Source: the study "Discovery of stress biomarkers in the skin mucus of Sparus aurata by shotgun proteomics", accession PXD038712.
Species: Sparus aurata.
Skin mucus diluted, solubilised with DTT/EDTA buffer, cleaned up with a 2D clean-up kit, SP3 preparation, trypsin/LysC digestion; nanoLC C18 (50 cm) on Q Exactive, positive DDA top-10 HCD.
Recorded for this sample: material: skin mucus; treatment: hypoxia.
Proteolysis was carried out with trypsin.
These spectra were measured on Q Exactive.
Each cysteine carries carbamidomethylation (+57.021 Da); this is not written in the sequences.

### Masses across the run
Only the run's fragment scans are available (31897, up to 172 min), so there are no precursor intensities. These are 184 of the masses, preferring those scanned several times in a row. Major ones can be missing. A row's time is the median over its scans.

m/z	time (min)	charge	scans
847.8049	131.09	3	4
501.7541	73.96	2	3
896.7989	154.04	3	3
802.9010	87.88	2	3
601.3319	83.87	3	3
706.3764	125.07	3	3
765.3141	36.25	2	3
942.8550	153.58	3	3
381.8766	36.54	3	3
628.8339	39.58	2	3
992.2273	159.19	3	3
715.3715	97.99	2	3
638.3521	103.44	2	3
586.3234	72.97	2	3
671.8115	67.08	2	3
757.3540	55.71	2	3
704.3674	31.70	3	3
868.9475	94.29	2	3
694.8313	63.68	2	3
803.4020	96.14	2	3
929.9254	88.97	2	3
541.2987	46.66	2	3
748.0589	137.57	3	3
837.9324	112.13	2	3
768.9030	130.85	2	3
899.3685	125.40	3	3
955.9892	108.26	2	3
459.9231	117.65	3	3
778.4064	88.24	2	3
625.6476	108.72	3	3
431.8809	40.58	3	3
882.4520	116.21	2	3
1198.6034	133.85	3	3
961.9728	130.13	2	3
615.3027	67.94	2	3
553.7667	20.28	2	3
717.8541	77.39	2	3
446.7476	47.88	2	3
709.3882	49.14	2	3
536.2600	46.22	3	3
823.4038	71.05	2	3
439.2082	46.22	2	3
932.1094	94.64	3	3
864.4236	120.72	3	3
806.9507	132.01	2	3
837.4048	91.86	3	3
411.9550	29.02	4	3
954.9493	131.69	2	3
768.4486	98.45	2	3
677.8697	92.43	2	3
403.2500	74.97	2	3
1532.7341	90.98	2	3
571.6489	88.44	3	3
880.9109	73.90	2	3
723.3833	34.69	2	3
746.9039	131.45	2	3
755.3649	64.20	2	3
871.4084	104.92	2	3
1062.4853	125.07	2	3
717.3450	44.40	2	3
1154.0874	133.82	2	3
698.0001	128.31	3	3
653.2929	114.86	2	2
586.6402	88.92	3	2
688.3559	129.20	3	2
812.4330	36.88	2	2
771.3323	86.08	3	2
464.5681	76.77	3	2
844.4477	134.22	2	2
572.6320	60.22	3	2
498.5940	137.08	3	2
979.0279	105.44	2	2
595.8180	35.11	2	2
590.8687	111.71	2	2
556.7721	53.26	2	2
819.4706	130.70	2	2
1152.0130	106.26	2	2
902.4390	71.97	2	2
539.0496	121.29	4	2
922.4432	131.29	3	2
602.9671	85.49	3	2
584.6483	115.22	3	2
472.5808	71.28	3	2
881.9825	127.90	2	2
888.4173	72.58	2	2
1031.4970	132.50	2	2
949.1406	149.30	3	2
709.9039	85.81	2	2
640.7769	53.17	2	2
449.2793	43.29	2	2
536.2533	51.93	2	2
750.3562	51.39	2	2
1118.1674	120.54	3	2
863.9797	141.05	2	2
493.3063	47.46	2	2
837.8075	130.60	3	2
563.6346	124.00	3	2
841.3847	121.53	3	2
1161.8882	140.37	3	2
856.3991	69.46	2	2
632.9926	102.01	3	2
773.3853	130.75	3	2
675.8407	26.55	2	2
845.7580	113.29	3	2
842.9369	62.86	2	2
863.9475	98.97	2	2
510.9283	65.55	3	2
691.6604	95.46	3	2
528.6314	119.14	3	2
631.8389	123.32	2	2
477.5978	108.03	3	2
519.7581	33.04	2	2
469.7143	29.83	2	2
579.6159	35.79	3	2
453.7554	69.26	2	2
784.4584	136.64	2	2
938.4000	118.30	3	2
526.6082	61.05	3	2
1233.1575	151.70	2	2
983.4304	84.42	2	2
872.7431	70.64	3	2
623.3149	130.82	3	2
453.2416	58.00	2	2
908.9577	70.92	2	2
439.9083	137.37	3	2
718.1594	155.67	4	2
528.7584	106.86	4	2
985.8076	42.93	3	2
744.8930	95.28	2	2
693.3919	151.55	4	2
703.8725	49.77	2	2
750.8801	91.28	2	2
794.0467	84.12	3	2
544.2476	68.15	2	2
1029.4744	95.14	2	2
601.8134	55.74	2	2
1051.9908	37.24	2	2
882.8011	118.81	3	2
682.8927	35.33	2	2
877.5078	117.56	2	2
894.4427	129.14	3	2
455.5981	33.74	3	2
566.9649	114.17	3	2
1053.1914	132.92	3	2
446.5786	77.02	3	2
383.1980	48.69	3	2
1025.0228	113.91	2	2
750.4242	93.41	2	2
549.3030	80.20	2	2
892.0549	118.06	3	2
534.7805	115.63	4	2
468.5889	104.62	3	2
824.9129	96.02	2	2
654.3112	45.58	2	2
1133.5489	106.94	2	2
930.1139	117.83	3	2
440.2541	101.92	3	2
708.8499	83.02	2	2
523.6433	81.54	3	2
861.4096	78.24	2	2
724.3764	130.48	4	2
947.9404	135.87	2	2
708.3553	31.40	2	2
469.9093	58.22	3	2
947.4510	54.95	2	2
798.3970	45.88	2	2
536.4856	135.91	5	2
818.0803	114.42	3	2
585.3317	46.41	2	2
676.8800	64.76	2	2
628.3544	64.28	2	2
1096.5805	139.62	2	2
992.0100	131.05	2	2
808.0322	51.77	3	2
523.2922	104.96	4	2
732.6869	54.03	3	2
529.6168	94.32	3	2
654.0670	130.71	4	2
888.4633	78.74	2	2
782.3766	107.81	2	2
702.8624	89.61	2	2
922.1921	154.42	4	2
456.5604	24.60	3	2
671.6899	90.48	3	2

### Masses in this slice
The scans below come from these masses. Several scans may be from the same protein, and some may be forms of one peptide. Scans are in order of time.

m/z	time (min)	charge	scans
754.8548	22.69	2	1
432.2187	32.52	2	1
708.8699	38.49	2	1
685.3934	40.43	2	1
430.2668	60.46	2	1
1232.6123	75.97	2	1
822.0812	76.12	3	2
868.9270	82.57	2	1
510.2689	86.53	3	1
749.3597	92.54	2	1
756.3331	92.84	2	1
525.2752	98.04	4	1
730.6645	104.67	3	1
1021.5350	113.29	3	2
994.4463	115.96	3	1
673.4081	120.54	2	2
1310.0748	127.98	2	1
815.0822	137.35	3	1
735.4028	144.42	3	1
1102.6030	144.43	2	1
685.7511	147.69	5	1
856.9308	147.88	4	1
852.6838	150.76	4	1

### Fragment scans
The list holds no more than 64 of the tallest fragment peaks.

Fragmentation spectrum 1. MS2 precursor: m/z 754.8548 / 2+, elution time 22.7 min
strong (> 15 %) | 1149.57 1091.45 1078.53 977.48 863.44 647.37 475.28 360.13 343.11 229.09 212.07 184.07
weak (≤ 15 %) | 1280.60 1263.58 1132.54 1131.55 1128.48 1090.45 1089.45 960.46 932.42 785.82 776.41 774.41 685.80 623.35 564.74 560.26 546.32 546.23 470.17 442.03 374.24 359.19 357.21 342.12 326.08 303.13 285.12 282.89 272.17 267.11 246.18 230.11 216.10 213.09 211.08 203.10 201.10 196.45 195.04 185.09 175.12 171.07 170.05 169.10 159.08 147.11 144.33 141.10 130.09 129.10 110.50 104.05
Explained peaks:
  147.11 y1 +K
  246.18 y2 +V
  374.24 y3 +Q
  475.28 y4 +T
  546.32 y5 +A
  647.37 y6 +T
  776.41 y7 +E
  863.44 y8 +S
  977.48 y9 +N
  1078.53 y10 +T
  1149.57 y11 +A
  1280.60 y12 +M
  229.09 b2 +NN
  360.13 b3 +M
  129.10 y1-H2O
  130.09 y1-NH3
  357.21 y3-NH3
  960.46 y9-NH3
  1131.55 y11-H2O
  1132.54 y11-NH3
  1263.58 y12-NH3
  211.08 b2-H2O
  212.07 b2-NH3
  342.12 b3-H2O
  343.11 b3-NH3
  201.10 a2
  216.10 int. TN
  230.11 int. TQ
  285.12 int. TNS-H2O
  303.13 int. TNS
  104.05 imm(M)
Sequence: NNMATNSETATQVK
Conf.: high
Protein: Sterile alpha motif domain-containing protein 9-like (LOC115590502, A0A671XD47)

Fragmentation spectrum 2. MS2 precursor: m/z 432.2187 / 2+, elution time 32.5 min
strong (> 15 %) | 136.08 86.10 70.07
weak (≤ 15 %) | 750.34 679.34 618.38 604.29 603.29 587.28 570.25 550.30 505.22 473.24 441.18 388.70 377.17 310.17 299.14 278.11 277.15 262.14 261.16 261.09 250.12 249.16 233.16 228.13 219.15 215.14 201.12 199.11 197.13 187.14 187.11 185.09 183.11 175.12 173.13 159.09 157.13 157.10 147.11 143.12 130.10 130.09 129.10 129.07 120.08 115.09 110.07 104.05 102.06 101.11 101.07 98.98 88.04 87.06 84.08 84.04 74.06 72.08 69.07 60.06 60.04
Explained peaks:
  175.12 y1 +R
  550.30 y4 +EFV
  679.34 y5 +E
  388.70 y6 2+ +P
  185.09 b2 +SP
  60.04 a1
  157.10 a2
  70.07 imm(P)
  72.08 imm(V)
  84.04 imm(E-H2O)
  102.06 imm(E)
  120.08 imm(F)
Sequence: SPEEFVR
Conf.: medium
Protein: Neurobeachin (LRBA, A0A671U652), if the peptide is right

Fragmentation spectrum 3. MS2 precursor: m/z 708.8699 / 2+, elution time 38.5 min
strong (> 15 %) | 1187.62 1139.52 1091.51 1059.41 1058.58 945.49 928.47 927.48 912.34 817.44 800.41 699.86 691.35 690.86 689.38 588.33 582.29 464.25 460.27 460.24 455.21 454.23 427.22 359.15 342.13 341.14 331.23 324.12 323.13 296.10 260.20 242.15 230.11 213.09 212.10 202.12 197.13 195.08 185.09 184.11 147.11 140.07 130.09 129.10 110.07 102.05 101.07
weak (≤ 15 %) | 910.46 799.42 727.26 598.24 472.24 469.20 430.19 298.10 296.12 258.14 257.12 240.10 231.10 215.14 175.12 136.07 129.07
Explained peaks:
  147.11 y1 +K
  260.20 y2 +L
  331.23 y3 +A
  460.27 y4 +E
  588.33 y5 +Q
  689.38 y6 +T
  817.44 y7 +Q
  945.49 y8 +Q
  1058.58 y9 +I
  1187.62 y10 +E
  230.11 b2 +QT
  359.15 b3 +E
  472.24 b4 +I
  129.10 y1-H2O
  130.09 y1-NH3
  799.42 y7-H2O
  800.41 y7-NH3
  927.48 y8-H2O
  928.47 y8-NH3
  464.25 y8-H2O 2+
  212.10 b2-H2O
  213.09 b2-NH3
  341.14 b3-H2O
  342.13 b3-NH3
  454.23 b4-H2O
  455.21 b4-NH3
  582.29 b5-H2O
  1139.52 b10-H2O
  101.07 a1
  202.12 a2
  699.86 parent-H2O 2+
  231.10 int. TE
  242.15 int. IQ
  257.12 int. QQ
  430.19 int. TQEA
  102.05 imm(E)
Sequence: QTEIQQTQEALK
Conf.: high
Protein: Uncharacterized LOC115592673 (LOC115592673, A0A671VE07)

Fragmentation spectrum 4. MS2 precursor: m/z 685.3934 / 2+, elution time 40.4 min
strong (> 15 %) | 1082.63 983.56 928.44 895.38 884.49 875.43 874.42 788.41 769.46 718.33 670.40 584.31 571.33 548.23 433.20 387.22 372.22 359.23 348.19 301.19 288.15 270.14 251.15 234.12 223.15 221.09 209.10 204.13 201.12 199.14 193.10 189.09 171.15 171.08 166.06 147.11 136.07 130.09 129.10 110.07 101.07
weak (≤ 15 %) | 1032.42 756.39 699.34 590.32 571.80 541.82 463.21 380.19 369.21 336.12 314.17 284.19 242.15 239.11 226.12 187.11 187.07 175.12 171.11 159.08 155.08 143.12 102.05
Explained peaks:
  147.11 y1 +K
  204.13 y2 +G
  301.19 y3 +P
  571.33 y5 +NR
  670.40 y6 +V
  769.46 y7 +V
  884.49 y8 +D
  983.56 y9 +V
  1082.63 y10 +V
  541.82 y10 2+
  189.09 b2 +TS
  288.15 b3 +V
  387.22 b4 +V
  129.10 y1-H2O
  130.09 y1-NH3
  187.11 y2-NH3
  171.08 b2-H2O
  270.14 b3-H2O
  369.21 b4-H2O
  359.23 a4
  155.08 int. PG
  171.15 int. VV-CO
  199.14 int. VV
  314.17 int. VVD
Sequence: TSVVVDVVNRPGK
Conf.: high
Protein: Acylamino-acid-releasing enzyme (apeh, A0A671UZN5)
Probable co-eluting peptide: LHETAAMAAQHSMVDDGSGK/3 at m/z 685.98, with b2 251.15, y4 348.19, b3 380.19, y5 463.21, y9 895.38

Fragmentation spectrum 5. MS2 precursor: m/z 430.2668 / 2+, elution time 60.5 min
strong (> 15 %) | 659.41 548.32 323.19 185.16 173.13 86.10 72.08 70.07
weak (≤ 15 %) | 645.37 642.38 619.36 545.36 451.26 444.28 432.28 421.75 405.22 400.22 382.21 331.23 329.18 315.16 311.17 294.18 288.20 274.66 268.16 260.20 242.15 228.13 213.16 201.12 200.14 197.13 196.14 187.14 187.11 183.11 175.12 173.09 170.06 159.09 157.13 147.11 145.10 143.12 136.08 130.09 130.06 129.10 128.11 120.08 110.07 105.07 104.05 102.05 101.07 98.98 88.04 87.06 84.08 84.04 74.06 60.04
Explained peaks:
  147.11 y1 +K
  260.20 y2 +L
  331.23 y3 +A
  432.28 y4 +T
  545.36 y5 +L
  659.41 y6 +N
  201.12 b2 +SI
  315.16 b3 +N
  129.10 y1-H2O
  130.09 y1-NH3
  642.38 y6-NH3
  183.11 b2-H2O
  60.04 a1
  173.13 a2
  421.75 parent-NH3 2+
  145.10 int. TA-CO
  173.09 int. TA
  200.14 int. IN-CO
  228.13 int. IN
  311.17 int. NLT-H2O
  329.18 int. NLT
  400.22 int. NLTA
  74.06 imm(T)
  84.08 imm(K-NH3)
  86.10 imm(L/I)
  87.06 imm(N)
Sequence: SINLTALK
Conf.: high
Protein: Acylamino-acid-releasing enzyme (apeh, A0A671UZN5)

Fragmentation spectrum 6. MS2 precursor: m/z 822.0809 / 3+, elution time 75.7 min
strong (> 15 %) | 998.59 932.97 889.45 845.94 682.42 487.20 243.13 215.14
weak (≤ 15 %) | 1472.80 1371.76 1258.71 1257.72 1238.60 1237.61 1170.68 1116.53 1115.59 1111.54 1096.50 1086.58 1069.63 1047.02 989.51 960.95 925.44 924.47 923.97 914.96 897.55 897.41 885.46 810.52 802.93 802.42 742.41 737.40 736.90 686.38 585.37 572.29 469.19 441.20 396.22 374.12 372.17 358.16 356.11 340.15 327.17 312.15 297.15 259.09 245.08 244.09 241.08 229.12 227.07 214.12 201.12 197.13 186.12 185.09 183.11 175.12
Explained peaks:
  175.12 y1 +R
  585.37 y5
  682.42 y6 +P
  810.52 y7 +K
  897.55 y8 +S
  998.59 y9 +T
  1069.63 y10 +A
  1170.68 y11 +T
  1257.72 y12 +S
  1371.76 y13 +N
  686.38 y13 2+
  1472.80 y14 +T
  736.90 y14 2+
  802.42 y15 2+ +M
  845.94 y16 2+ +S
  889.45 y17 2+ +S
  932.97 y18 2+ +S
  989.51 y19 2+ +I
  1047.02 y20 2+ +D
  1111.54 y21 2+ +E
  243.13 b2 +LE
  372.17 b3 +E
  487.20 b4 +D
  186.12 y3-H2O 2+
  923.97 y18-H2O 2+
  469.19 b4-H2O
  215.14 a2
  183.11 int. IS-H2O
  197.13 int. PV
  201.12 int. IS
  227.07 int. ED-H2O
  229.12 int. DI
  241.08 int. EE-H2O
  245.08 int. ED
  259.09 int. EE
  340.15 int. EDI-H2O
  356.11 int. EED-H2O
  358.16 int. EDI
  374.12 int. EED
  737.40 y14 2+ isotope
  802.93 y15 2+ isotope
  924.47 y18-H2O 2+ isotope
Sequence: LEEDISSSMTNSTATSKPPVTLR
Conf.: high
Protein: Poly(rC) binding protein 2 (PCBP2, A0A671YCW4)

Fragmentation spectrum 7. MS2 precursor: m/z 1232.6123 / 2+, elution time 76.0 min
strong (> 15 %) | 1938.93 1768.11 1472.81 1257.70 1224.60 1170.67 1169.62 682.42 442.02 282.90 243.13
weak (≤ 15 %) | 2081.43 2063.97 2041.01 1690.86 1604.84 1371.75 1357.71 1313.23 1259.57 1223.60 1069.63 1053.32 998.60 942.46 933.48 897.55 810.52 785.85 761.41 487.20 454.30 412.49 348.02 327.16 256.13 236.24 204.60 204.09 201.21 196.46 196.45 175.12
The same neutral mass as scan 6, in a different charge state and at about the same time. The peaks in common include scan 6's y7, y8, y9, y10, y11, y12, y13 and y14.
Explained peaks:
  175.12 y1 +R
  682.42 y6
  810.52 y7 +K
  897.55 y8 +S
  998.60 y9 +T
  1069.63 y10 +A
  1170.67 y11 +T
  1257.70 y12 +S
  1371.75 y13 +N
  1472.81 y14 +T
  1690.86 y16 +SM
  243.13 b2 +LE
  487.20 b4 +ED
  1223.60 parent-H2O 2+
Sequence: LEEDISSSMTNSTATSKPPVTLR
Conf.: high
Protein: Poly(rC) binding protein 2 (PCBP2, A0A671YCW4)

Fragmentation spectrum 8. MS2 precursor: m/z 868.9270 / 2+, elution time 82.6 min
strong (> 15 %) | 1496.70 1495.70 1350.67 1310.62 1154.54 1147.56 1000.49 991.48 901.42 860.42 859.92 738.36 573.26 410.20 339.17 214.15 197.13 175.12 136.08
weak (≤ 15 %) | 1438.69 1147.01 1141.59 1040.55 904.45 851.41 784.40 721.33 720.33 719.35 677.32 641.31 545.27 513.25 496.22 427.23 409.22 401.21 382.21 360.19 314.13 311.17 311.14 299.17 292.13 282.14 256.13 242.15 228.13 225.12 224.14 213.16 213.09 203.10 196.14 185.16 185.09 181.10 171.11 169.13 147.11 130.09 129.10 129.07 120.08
Explained peaks:
  175.12 y1 +R
  513.25 y4 +SHN
  641.31 y6 +GA
  738.36 y7 +P
  901.42 y8 +Y
  1000.49 y9 +V
  1147.56 y10 +F
  1310.62 y11 +Y
  1438.69 y13 +GA
  1495.70 y14 +G
  242.15 b2 +QL
  299.17 b3 +G
  427.23 b5 +GA
  496.22 y4-NH3
  721.33 y7-NH3
  224.14 b2-H2O
  225.12 b2-NH3
  282.14 b3-NH3
  339.17 b4-NH3
  409.22 b5-H2O
  410.20 b5-NH3
  573.26 b6-NH3
  719.35 b7-H2O
  720.33 b7-NH3
  214.15 a2
  859.92 parent-H2O 2+
  860.42 parent-NH3 2+
  129.07 int. GA
  171.11 int. LG
  228.13 int. LGG
  292.13 int. GAY
  311.14 int. YF
  360.19 int. VYP
  120.08 imm(F)
  136.08 imm(Y)
  1496.70 y14 isotope
Sequence: QLGGAYFVYPGASHNR
Conf.: high
Protein: HD domain-containing protein (LOC115585100, A0A671W541)

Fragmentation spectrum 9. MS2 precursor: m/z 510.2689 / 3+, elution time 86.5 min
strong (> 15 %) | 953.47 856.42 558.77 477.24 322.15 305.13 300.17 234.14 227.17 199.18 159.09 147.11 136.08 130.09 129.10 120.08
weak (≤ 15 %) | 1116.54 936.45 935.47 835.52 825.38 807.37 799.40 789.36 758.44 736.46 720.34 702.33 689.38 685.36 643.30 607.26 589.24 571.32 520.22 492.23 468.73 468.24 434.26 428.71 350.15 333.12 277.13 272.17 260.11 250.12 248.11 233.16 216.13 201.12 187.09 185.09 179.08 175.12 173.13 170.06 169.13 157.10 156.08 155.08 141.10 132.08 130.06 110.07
Explained peaks:
  147.11 y1 +K
  234.14 y2 +S
  434.26 y4 +SL
  571.32 y5 +H
  685.36 y6 +N
  799.40 y7 +N
  856.42 y8 +G
  428.71 y8 2+
  953.47 y9 +P
  477.24 y9 2+
  1116.54 y10 +Y
  558.77 y10 2+
  227.17 b2 +LL
  129.10 y1-H2O
  130.09 y1-NH3
  216.13 y2-H2O
  935.47 y9-H2O
  936.45 y9-NH3
  468.24 y9-H2O 2+
  468.73 y9-NH3 2+
  643.30 y11-NH3 2+
  199.18 a2
  155.08 int. PG
  173.13 int. SL-CO
  201.12 int. SL
  272.17 int. LW-CO
  300.17 int. LW
  322.15 int. WY-CO
  350.15 int. WY
  520.22 int. PGNNH
  607.26 int. PGNNHS
  110.07 imm(H)
  136.08 imm(Y)
  159.09 imm(W)
Sequence: LLWYPGNNHSLSK
Conf.: high
Protein: Acylamino-acid-releasing enzyme (apeh, A0A671UZN5)

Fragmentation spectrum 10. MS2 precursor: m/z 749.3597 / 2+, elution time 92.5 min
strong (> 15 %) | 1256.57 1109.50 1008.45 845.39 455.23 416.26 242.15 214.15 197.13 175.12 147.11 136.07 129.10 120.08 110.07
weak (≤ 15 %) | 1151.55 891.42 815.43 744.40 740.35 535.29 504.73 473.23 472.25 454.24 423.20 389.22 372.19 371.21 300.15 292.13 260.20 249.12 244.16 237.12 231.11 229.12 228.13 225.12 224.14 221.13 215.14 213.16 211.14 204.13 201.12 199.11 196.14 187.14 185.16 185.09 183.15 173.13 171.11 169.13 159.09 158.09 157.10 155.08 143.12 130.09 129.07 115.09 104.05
Explained peaks:
  175.12 y1 +R
  416.26 y4 +AGI
  845.39 y8
  423.20 y8 2+
  1008.45 y9 +Y
  504.73 y9 2+
  1109.50 y10 +T
  1256.57 y11 +F
  242.15 b2 +QL
  389.22 b3 +F
  158.09 y1-NH3
  224.14 b2-H2O
  225.12 b2-NH3
  371.21 b3-H2O
  372.19 b3-NH3
  472.25 b4-H2O
  473.23 b4-NH3
  214.15 a2
  740.35 parent-H2O 2+
  129.07 int. AG
  143.12 int. GI-CO
  155.08 int. PG
  171.11 int. GI
  221.13 int. FT-CO
  231.11 int. FT-H2O
  249.12 int. FT
  120.08 imm(F)
  136.07 imm(Y)
Sequence: QLFTYPGCDAGIR
Conf.: high
Protein: Neurobeachin (LRBA, A0A671U652)

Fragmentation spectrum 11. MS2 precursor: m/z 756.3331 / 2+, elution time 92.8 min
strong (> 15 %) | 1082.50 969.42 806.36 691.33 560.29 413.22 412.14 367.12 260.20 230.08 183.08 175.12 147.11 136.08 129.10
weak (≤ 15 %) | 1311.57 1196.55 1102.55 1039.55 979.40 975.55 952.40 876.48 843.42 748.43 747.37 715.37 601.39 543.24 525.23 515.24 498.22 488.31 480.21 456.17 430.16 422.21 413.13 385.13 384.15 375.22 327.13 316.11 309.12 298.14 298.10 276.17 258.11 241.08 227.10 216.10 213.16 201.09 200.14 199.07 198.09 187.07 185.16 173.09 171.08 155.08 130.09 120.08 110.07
Explained peaks:
  175.12 y1 +R
  276.17 y2 +T
  413.22 y3 +H
  560.29 y4 +F
  691.33 y5 +M
  806.36 y6 +N(+0.98)
  969.42 y7 +Y
  1082.50 y8 +I
  1196.55 y9 +N
  1311.57 y10 +D
  201.09 b2 +EA
  316.11 b3 +D
  430.16 b4 +N
  543.24 b5 +I
  952.40 y7-NH3
  183.08 b2-H2O
  298.10 b3-H2O
  412.14 b4-H2O
  413.13 b4-NH3
  525.23 b5-H2O
  173.09 a2
  515.24 a5
  187.07 int. AD
  230.08 int. DN
  110.07 imm(H)
  120.08 imm(F)
  136.08 imm(Y)
Sequence: EADNIYN(+0.98)MFHTR
Conf.: high
Protein: a variant or close relative of HD domain-containing protein (LOC115585100, A0A671W541)

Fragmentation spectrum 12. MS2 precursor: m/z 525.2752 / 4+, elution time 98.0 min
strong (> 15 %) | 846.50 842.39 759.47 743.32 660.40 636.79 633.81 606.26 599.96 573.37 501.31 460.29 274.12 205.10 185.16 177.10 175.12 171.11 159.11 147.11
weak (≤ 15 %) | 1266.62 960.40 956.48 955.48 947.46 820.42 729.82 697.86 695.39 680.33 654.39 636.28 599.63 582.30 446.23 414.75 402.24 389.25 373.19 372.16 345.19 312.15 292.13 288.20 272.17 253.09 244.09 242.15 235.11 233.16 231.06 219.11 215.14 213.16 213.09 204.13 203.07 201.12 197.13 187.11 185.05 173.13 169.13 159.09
Explained peaks:
  175.12 y1 +R
  446.23 y4 +AAE
  606.26 y5 +C
  743.32 y6 +H
  372.16 y6 2+
  842.39 y7 +V
  1266.62 y11
  633.81 y11 2+
  697.86 y12 2+ +K
  171.11 b2 +GL
Sequence: GLLQEYKPDVIVHCAAER
Conf.: high
Protein: Methionine adenosyltransferase 2 subunit beta (MAT2B, A0A671TSU7)
Probable co-eluting peptide: GFSVSLATLR/2 at m/z 525.80, with b2 205.10, y2 288.20, b3 292.13, y3 389.25, y4 460.29, y5 573.37, y6 660.40, y7 759.47, y8 846.50

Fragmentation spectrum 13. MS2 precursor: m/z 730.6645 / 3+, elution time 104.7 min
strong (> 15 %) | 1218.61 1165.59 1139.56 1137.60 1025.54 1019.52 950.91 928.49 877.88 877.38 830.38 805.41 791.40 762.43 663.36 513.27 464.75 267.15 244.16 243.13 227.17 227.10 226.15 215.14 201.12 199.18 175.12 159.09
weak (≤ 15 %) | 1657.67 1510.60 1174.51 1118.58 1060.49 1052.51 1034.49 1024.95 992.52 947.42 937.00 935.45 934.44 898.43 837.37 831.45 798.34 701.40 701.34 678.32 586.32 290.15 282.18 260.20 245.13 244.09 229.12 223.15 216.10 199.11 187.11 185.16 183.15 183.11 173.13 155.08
Explained peaks:
  244.16 y2 +PK
  586.32 y5 +DQV
  701.34 y6 +D
  830.38 y7 +E
  877.38 y14 2+
  950.91 y15 2+ +F
  290.15 b3 +AAF
  1174.51 b10
  226.15 y2-H2O
  159.09 imm(W)
  877.88 y14 2+ isotope
Sequence: AAFFSDRYESWEDDQVPK
Conf.: fairly high
Protein: Neurobeachin (LRBA, A0A671U652)

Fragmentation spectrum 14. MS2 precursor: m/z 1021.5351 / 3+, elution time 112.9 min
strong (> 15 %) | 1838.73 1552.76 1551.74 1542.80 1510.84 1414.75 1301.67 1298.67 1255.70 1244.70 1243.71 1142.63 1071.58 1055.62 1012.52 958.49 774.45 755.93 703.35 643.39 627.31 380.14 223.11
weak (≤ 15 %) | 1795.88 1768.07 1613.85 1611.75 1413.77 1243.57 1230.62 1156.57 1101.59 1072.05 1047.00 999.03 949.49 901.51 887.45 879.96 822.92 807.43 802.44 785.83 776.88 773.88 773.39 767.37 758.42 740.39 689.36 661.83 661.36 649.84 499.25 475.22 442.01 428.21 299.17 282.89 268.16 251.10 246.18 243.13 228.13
Explained peaks:
  661.36 y6
  774.45 y7 +I
  1055.62 y10 +PAI
  1142.63 y11 +S
  1243.71 y12 +T
  1510.84 y15 +PGL
  755.93 y15 2+
  999.03 y20 2+
  661.83 b13 2+
  1552.76 b15 +TQ(+0.98)
  776.88 b15 2+
  1301.67 b26 2+
  475.22 b9-H2O 2+
  703.35 b14-H2O 2+
  268.16 int. PGL
Sequence: FPSNSPVTHVAANTQ(+0.98)PGLTSPAIITVTANR
Conf.: very low
Close rivals: FPSNSPVTHVAAN(+0.98)TQPGLTSPAIITVTANR (very low); FPSN(+0.98)SPVTHVAANTQPGLTSPAIITVTANR (very low); FPSNSPVTHVAANTQPGLTSPAIITVTANR with an M+1 precursor (very low)
Protein: Neurobeachin (LRBA, A0A671U652)

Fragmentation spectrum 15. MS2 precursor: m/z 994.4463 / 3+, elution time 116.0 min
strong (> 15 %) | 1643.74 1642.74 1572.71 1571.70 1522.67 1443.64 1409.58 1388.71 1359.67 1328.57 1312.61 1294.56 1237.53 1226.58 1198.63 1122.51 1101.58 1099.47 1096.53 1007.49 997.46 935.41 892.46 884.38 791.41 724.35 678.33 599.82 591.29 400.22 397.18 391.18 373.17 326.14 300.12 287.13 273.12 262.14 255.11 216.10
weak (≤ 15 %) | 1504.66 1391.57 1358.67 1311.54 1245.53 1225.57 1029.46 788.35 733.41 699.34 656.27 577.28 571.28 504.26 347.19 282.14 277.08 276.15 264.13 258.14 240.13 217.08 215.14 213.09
Explained peaks:
  262.14 y2 +DK
  391.18 y3 +E
  504.26 y4 +L
  591.29 y5 +S
  678.33 y6 +S
  791.41 y7 +L
  892.46 y8 +T
  1007.49 y9 +D
  1122.51 y10 +D
  1237.53 y11 +D
  1294.56 y12 +G
  1409.58 y13 +D
  1522.67 y14 +L
  216.10 b2 +SQ
  287.13 b3 +A
  400.22 b4 +L
  571.28 b6 +GN
  699.34 b7 +Q
  1029.46 b10 +NSE
  1245.53 b12 +SE
  373.17 y3-H2O
  1391.57 y13-H2O
  1504.66 y14-H2O
  1328.57 b13-H2O
  215.14 int. TL
  217.08 int. SE
Sequence: SQALGNQNSESETLLDGDDDTLSSLEDK
Conf.: high
Protein: Neurobeachin (LRBA, A0A671U652)
Probable co-eluting peptide: M(+15.99)EPTIEAFPTTVSAQCPPAAEGTSLVEK/3 at m/z 993.14, with y2 276.15, b2 277.08, y7 733.41, b7 788.35, b8 935.41, y12 1198.63

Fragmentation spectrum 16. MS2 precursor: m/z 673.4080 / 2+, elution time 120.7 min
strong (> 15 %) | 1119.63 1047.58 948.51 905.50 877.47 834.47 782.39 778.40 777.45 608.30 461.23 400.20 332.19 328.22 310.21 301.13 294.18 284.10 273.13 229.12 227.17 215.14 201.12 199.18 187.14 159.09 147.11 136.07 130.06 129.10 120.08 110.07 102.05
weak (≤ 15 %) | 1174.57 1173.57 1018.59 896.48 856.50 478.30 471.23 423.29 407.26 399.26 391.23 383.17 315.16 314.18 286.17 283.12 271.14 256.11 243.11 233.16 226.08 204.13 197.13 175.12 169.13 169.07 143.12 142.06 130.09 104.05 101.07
Explained peaks:
  147.11 y1 +K
  294.18 y2 +F
  407.26 y3 +I
  478.30 y4 +A
  777.45 y7 +PTT
  834.47 y8 +G
  905.50 y9 +A
  1018.59 y10 +L
  1119.63 y11 +T
  227.17 b2 +II
  328.22 b3 +T
  129.10 y1-H2O
  130.09 y1-NH3
  332.19 y6-NH3 2+
  310.21 b3-H2O
  423.29 b4-H2O
  199.18 a2
  286.17 int. TLA
  399.26 int. ITLA
  120.08 imm(F)
Sequence: IITLAGPTTAIFK
Conf.: high
Protein: Poly(rC) binding protein 2 (PCBP2, A0A671YCW4)

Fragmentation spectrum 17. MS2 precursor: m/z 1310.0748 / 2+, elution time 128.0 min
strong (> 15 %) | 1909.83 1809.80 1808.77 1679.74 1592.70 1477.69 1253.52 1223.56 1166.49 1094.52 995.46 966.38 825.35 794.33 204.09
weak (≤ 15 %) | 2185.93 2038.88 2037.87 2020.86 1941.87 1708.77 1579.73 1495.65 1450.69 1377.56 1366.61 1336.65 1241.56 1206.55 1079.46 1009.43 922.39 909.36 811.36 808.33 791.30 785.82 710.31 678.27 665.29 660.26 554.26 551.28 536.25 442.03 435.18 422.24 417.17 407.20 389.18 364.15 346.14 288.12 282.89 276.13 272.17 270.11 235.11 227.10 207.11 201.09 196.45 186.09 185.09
Explained peaks:
  407.20 y3 +TMR
  536.25 y4 +E
  665.29 y5 +E
  794.33 y6 +E
  909.36 y7 +D
  966.38 y8 +G
  1079.46 y9 +I
  1166.49 y10 +S
  1495.65 y13 +ELS
  1592.70 y14 +P
  1679.74 y15 +S
  1808.77 y16 +E
  1909.83 y17 +T
  2037.87 y18 +Q
  201.09 b2 +AE
  288.12 b3 +S
  435.18 b4 +F
  710.31 b6 +FQ
  811.36 b7 +T
  1253.52 b11
  1366.61 b12 +L
  2020.86 y18-NH3
  270.11 b3-H2O
  417.17 b4-H2O
  922.39 b8-H2O
  1009.43 b9-H2O
  185.09 int. SP
  207.11 int. SF-CO
  227.10 int. PE
  235.11 int. SF
  276.13 int. FQ
  346.14 int. ESF-H2O
  364.15 int. ESF
  2038.88 y18 isotope
Sequence: AESFFQTESPELSSIGDEEETMR
Conf.: high
Protein: Acylamino-acid-releasing enzyme (apeh, A0A671UZN5)

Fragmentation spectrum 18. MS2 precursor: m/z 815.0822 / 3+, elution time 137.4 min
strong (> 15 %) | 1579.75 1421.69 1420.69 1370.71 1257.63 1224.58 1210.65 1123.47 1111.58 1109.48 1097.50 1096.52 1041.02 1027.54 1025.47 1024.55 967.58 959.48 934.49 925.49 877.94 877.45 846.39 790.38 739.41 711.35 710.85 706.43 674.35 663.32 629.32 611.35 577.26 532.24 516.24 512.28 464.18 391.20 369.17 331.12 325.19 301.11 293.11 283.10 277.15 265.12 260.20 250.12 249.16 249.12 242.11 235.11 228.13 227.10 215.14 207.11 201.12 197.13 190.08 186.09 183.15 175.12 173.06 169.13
Explained peaks:
  260.20 y2 +LK
  512.28 y4 +HD
  611.35 y5 +V
  739.41 y6 +Q
  925.49 y7 +W
  1024.55 y8 +V
  1111.58 y9 +S
  1210.65 y10 +V
  877.45 y17 2+
  173.06 b2 +DG
  301.11 b3 +Q
  464.18 b4 +Y
  577.26 b5 +L
  283.10 b3-H2O
  331.12 int. TGGD
  877.94 y17 2+ isotope
Sequence: DGQYLLTGGDGGVVSVWQVHDLK
Conf.: high
Protein: Neurobeachin (LRBA, A0A671U652)

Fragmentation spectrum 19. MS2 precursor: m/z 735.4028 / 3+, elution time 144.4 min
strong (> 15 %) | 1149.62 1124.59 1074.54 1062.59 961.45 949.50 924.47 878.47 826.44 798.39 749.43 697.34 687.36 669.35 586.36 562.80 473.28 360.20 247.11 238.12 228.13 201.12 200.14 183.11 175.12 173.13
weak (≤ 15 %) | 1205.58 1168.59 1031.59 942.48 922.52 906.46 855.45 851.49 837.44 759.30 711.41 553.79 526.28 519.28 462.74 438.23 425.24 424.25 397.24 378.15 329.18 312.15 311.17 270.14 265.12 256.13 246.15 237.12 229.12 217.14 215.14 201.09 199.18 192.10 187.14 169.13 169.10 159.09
Explained peaks:
  175.12 y1 +R
  246.15 y2 +A
  360.20 y3 +N
  473.28 y4 +I
  586.36 y5 +L
  749.43 y6 +Y
  878.47 y7 +E
  949.50 y8 +A
  1062.59 y9 +L
  1149.62 y10 +S
  228.13 b2 +QV
  329.18 b3 +T
  687.36 b7
  855.45 b9 +PA
  942.48 b10 +S
  311.17 b3-H2O
  312.15 b3-NH3
  424.25 b4-H2O
  425.24 b4-NH3
  526.28 b5-NH3
  669.35 b7-H2O
  837.44 b9-H2O
  924.47 b10-H2O
  1124.59 b12-H2O
  200.14 a2
  169.10 int. PA
  173.13 int. VT-CO
  183.11 int. VT-H2O
  187.14 int. TI-CO
  201.09 int. AE
  201.12 int. VT
  215.14 int. TI
  238.12 int. SPA-H2O
  256.13 int. SPA
Sequence: QVTITGSPASISLAEYLINAR
Conf.: high
Protein: Poly(rC) binding protein 2 (PCBP2, A0A671YCW4)

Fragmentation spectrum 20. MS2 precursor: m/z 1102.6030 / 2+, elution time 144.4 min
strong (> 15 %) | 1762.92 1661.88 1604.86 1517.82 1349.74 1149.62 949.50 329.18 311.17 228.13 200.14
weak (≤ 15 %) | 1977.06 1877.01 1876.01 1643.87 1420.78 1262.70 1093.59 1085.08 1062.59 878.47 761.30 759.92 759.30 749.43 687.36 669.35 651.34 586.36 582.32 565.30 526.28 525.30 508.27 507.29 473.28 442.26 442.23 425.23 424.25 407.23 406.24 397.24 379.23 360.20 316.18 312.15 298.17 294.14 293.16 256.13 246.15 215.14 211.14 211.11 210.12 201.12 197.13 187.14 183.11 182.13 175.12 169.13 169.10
The same neutral mass as scan 19, in a different charge state and at about the same time. Recurring here: scan 19's y3, y4, y5, y6, y7, y8, y9 and y10.
Explained peaks:
  175.12 y1 +R
  246.15 y2 +A
  360.20 y3 +N
  473.28 y4 +I
  586.36 y5 +L
  749.43 y6 +Y
  878.47 y7 +E
  949.50 y8 +A
  1062.59 y9 +L
  1149.62 y10 +S
  1262.70 y11 +I
  1349.74 y12 +S
  1420.78 y13 +A
  1517.82 y14 +P
  1604.86 y15 +S
  1661.88 y16 +G
  1762.92 y17 +T
  1876.01 y18 +I
  1977.06 y19 +T
  228.13 b2 +QV
  329.18 b3 +T
  442.26 b4 +I
  687.36 b7 +TGS
  1643.87 y16-H2O
  210.12 b2-H2O
  211.11 b2-NH3
  311.17 b3-H2O
  312.15 b3-NH3
  424.25 b4-H2O
  425.23 b4-NH3
  525.30 b5-H2O
  526.28 b5-NH3
  582.32 b6-H2O
  669.35 b7-H2O
  200.14 a2
  1093.59 parent-H2O 2+
  169.10 int. PA
  183.11 int. VT-H2O
  187.14 int. TI-CO
  197.13 int. TI-H2O
  201.12 int. VT
  215.14 int. TI
  256.13 int. SPA
  298.17 int. TIT-H2O
  316.18 int. TIT
  1877.01 y18 isotope
Sequence: QVTITGSPASISLAEYLINAR
Conf.: high
Protein: Poly(rC) binding protein 2 (PCBP2, A0A671YCW4)

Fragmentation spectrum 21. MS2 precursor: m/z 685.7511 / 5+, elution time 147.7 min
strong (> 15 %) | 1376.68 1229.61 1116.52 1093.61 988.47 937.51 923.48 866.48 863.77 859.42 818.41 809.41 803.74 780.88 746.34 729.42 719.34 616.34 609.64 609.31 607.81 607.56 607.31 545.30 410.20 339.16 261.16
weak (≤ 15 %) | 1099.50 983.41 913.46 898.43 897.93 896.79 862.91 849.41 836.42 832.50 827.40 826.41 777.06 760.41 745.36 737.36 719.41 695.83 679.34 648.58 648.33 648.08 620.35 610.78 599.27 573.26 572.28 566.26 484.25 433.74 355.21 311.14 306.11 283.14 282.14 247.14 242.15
Explained peaks:
  545.30 y5
  616.34 y6 +A
  729.42 y7 +L
  866.48 y8 +H
  433.74 y8 2+
  937.51 y9 +A
  1093.61 y11 +GV
  777.06 y22 3+
  809.41 y23 3+ +P
  863.77 y24 3+ +Y
  896.79 y25 3+ +V
  242.15 b2 +QL
  737.36 b7
  836.42 b8 +V
  923.48 y17-NH3 2+
  282.14 b3-NH3
  339.16 b4-NH3
  410.20 b5-NH3
  572.28 b6-H2O
  573.26 b6-NH3
  719.34 b7-H2O
  818.41 b8-H2O
  247.14 int. FV
  283.14 int. YF-CO
  311.14 int. YF
Sequence: QLGGAYFVYPGASHNRFEHSIGVAHLAGELAR
Conf.: fairly high
Protein: HD domain-containing protein (LOC115585100, A0A671W541)

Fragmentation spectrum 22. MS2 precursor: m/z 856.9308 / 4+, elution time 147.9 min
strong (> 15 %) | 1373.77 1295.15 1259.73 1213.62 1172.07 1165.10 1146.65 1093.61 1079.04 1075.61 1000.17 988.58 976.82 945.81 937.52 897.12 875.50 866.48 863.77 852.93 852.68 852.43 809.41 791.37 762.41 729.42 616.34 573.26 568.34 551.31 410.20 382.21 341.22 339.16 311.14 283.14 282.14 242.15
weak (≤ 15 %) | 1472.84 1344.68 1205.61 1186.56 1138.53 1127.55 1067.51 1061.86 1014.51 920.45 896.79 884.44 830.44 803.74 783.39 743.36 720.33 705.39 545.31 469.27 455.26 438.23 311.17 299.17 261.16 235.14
Same neutral mass as scan 21, at another charge and at about the same time. Shared peaks include that scan's y6, y7, y8, y9, y11, y23 3+, y24 3+ and y25 3+.
Explained peaks:
  545.31 y5
  616.34 y6 +A
  729.42 y7 +L
  866.48 y8 +H
  937.52 y9 +A
  1093.61 y11 +GV
  1165.10 y22 2+
  1213.62 y23 2+ +P
  809.41 y23 3+
  1295.15 y24 2+ +Y
  863.77 y24 3+
  1344.68 y25 2+ +V
  896.79 y25 3+
  945.81 y26 3+ +F
  1000.17 y27 3+ +Y
  1061.86 y30 3+ +GGA
  242.15 b2 +QL
  299.17 b3 +G
  282.14 b3-NH3
  339.16 b4-NH3
  410.20 b5-NH3
  573.26 b6-NH3
  720.33 b7-NH3
  1186.56 b22-NH3 2+
  852.43 parent-H2O 4+
  852.68 parent-NH3 4+
  283.14 int. YF-CO
  311.14 int. YF
  341.22 int. IGVA
  852.93 parent-NH3 4+ isotope
  897.12 y25 3+ isotope
Sequence: QLGGAYFVYPGASHNRFEHSIGVAHLAGELAR
Conf.: fairly high
Protein: HD domain-containing protein (LOC115585100, A0A671W541)

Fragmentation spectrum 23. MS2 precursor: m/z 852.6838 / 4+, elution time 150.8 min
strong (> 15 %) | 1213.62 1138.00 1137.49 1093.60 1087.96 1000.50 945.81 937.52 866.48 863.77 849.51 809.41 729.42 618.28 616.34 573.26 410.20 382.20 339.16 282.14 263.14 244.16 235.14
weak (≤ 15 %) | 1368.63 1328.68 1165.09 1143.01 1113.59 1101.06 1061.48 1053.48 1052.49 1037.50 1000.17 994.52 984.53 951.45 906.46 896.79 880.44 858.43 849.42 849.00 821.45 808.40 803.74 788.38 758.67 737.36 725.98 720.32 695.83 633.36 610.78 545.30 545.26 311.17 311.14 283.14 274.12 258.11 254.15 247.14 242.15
Against scan 22, the neutral mass is about 16.99 Da lighter. The peaks in common include scan 22's y11, y22 2+, y23 2+, y23 3+, y24 3+, y25 3+, y26 3+ and y27 3+.
Explained peaks:
  545.30 y5
  616.34 y6 +A
  729.42 y7 +L
  866.48 y8 +H
  937.52 y9 +A
  1093.60 y11 +GV
  1101.06 y20 2+
  1165.09 y22 2+ +GA
  1213.62 y23 2+ +P
  809.41 y23 3+
  863.77 y24 3+ +Y
  896.79 y25 3+ +V
  945.81 y26 3+ +F
  1000.17 y27 3+ +Y
  282.14 b3 +(-17.03)-QLG
  339.16 b4 +G
  410.20 b5 +A
  573.26 b6 +Y
  720.32 b7 +F
  254.15 a3
  311.17 a4
  382.20 a5
  545.26 a6
  235.14 int. VY-CO
  242.15 int. LAG
  247.14 int. FV
  258.11 int. AGE
  263.14 int. VY
  283.14 int. YF-CO
  311.14 int. YF
  1000.50 y27 3+ isotope
Sequence: (-17.03)-QLGGAYFVYPGASHNRFEHSIGVAHLAGELAR
Conf.: fairly high
Protein: HD domain-containing protein (LOC115585100, A0A671W541)

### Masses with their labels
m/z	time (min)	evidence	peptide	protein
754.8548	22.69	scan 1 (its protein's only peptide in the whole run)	NNMATNSETATQVK	Sterile alpha motif domain-containing protein 9-like (A0A671XD47) (rests on one peptide)
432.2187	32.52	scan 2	SPEEFVR (uncertain)	LRBA, if the peptide is right
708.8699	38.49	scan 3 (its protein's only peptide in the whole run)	QTEIQQTQEALK	Uncharacterized LOC115592673 (A0A671VE07) (rests on one peptide)
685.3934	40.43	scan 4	TSVVVDVVNRPGK	apeh
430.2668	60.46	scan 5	SINLTALK	apeh
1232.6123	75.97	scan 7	LEEDISSSMTNSTATSKPPVTLR	PCBP2
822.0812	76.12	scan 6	LEEDISSSMTNSTATSKPPVTLR	PCBP2
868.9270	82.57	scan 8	QLGGAYFVYPGASHNR	HD domain-containing protein (A0A671W541)
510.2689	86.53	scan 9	LLWYPGNNHSLSK	apeh
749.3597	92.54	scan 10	QLFTYPGCDAGIR	LRBA
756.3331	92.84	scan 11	EADNIYN(+0.98)MFHTR	a variant or close relative of HD domain-containing protein (A0A671W541)
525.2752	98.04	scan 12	GLLQEYKPDVIVHCAAER	MAT2B
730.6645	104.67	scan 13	AAFFSDRYESWEDDQVPK	LRBA
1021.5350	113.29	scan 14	FPSNSPVTHVAANTQ(+0.98)PGLTSPAIITVTANR (modification uncertain)	LRBA
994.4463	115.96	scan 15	SQALGNQNSESETLLDGDDDTLSSLEDK	LRBA
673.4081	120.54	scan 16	IITLAGPTTAIFK	PCBP2
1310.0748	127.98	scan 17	AESFFQTESPELSSIGDEEETMR	apeh
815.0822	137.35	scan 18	DGQYLLTGGDGGVVSVWQVHDLK	LRBA
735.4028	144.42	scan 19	QVTITGSPASISLAEYLINAR	PCBP2
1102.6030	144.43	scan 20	QVTITGSPASISLAEYLINAR	PCBP2
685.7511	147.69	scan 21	QLGGAYFVYPGASHNRFEHSIGVAHLAGELAR	HD domain-containing protein (A0A671W541)
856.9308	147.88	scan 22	QLGGAYFVYPGASHNRFEHSIGVAHLAGELAR	HD domain-containing protein (A0A671W541)
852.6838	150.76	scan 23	(-17.03)-QLGGAYFVYPGASHNRFEHSIGVAHLAGELAR	HD domain-containing protein (A0A671W541)

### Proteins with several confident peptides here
- Scans 4, 5, 9 and 17: 4 peptides of Acylamino-acid-releasing enzyme (apeh, A0A671UZN5). These scans cover residues 151-158, 192-214, 361-373 and 719-731 of its 752 residues.
- Scans 6, 7, 16, 19 and 20: 3 peptides of Poly(rC) binding protein 2 (PCBP2, A0A671YCW4). These scans cover residues 58-70, 79-101 and 295-315 of its 326 residues.
- Scans 8, 11, 21, 22 and 23: 3 peptides of HD domain-containing protein (LOC115585100, A0A671W541) or of its close relatives.
- Scans 10, 13, 14, 15 and 18: 5 peptides of Neurobeachin (LRBA, A0A671U652). These scans cover residues 2033-2060, 2272-2289, 2509-2538 and 2790-2825 of its 2863 residues. Scan 2 may belong here too.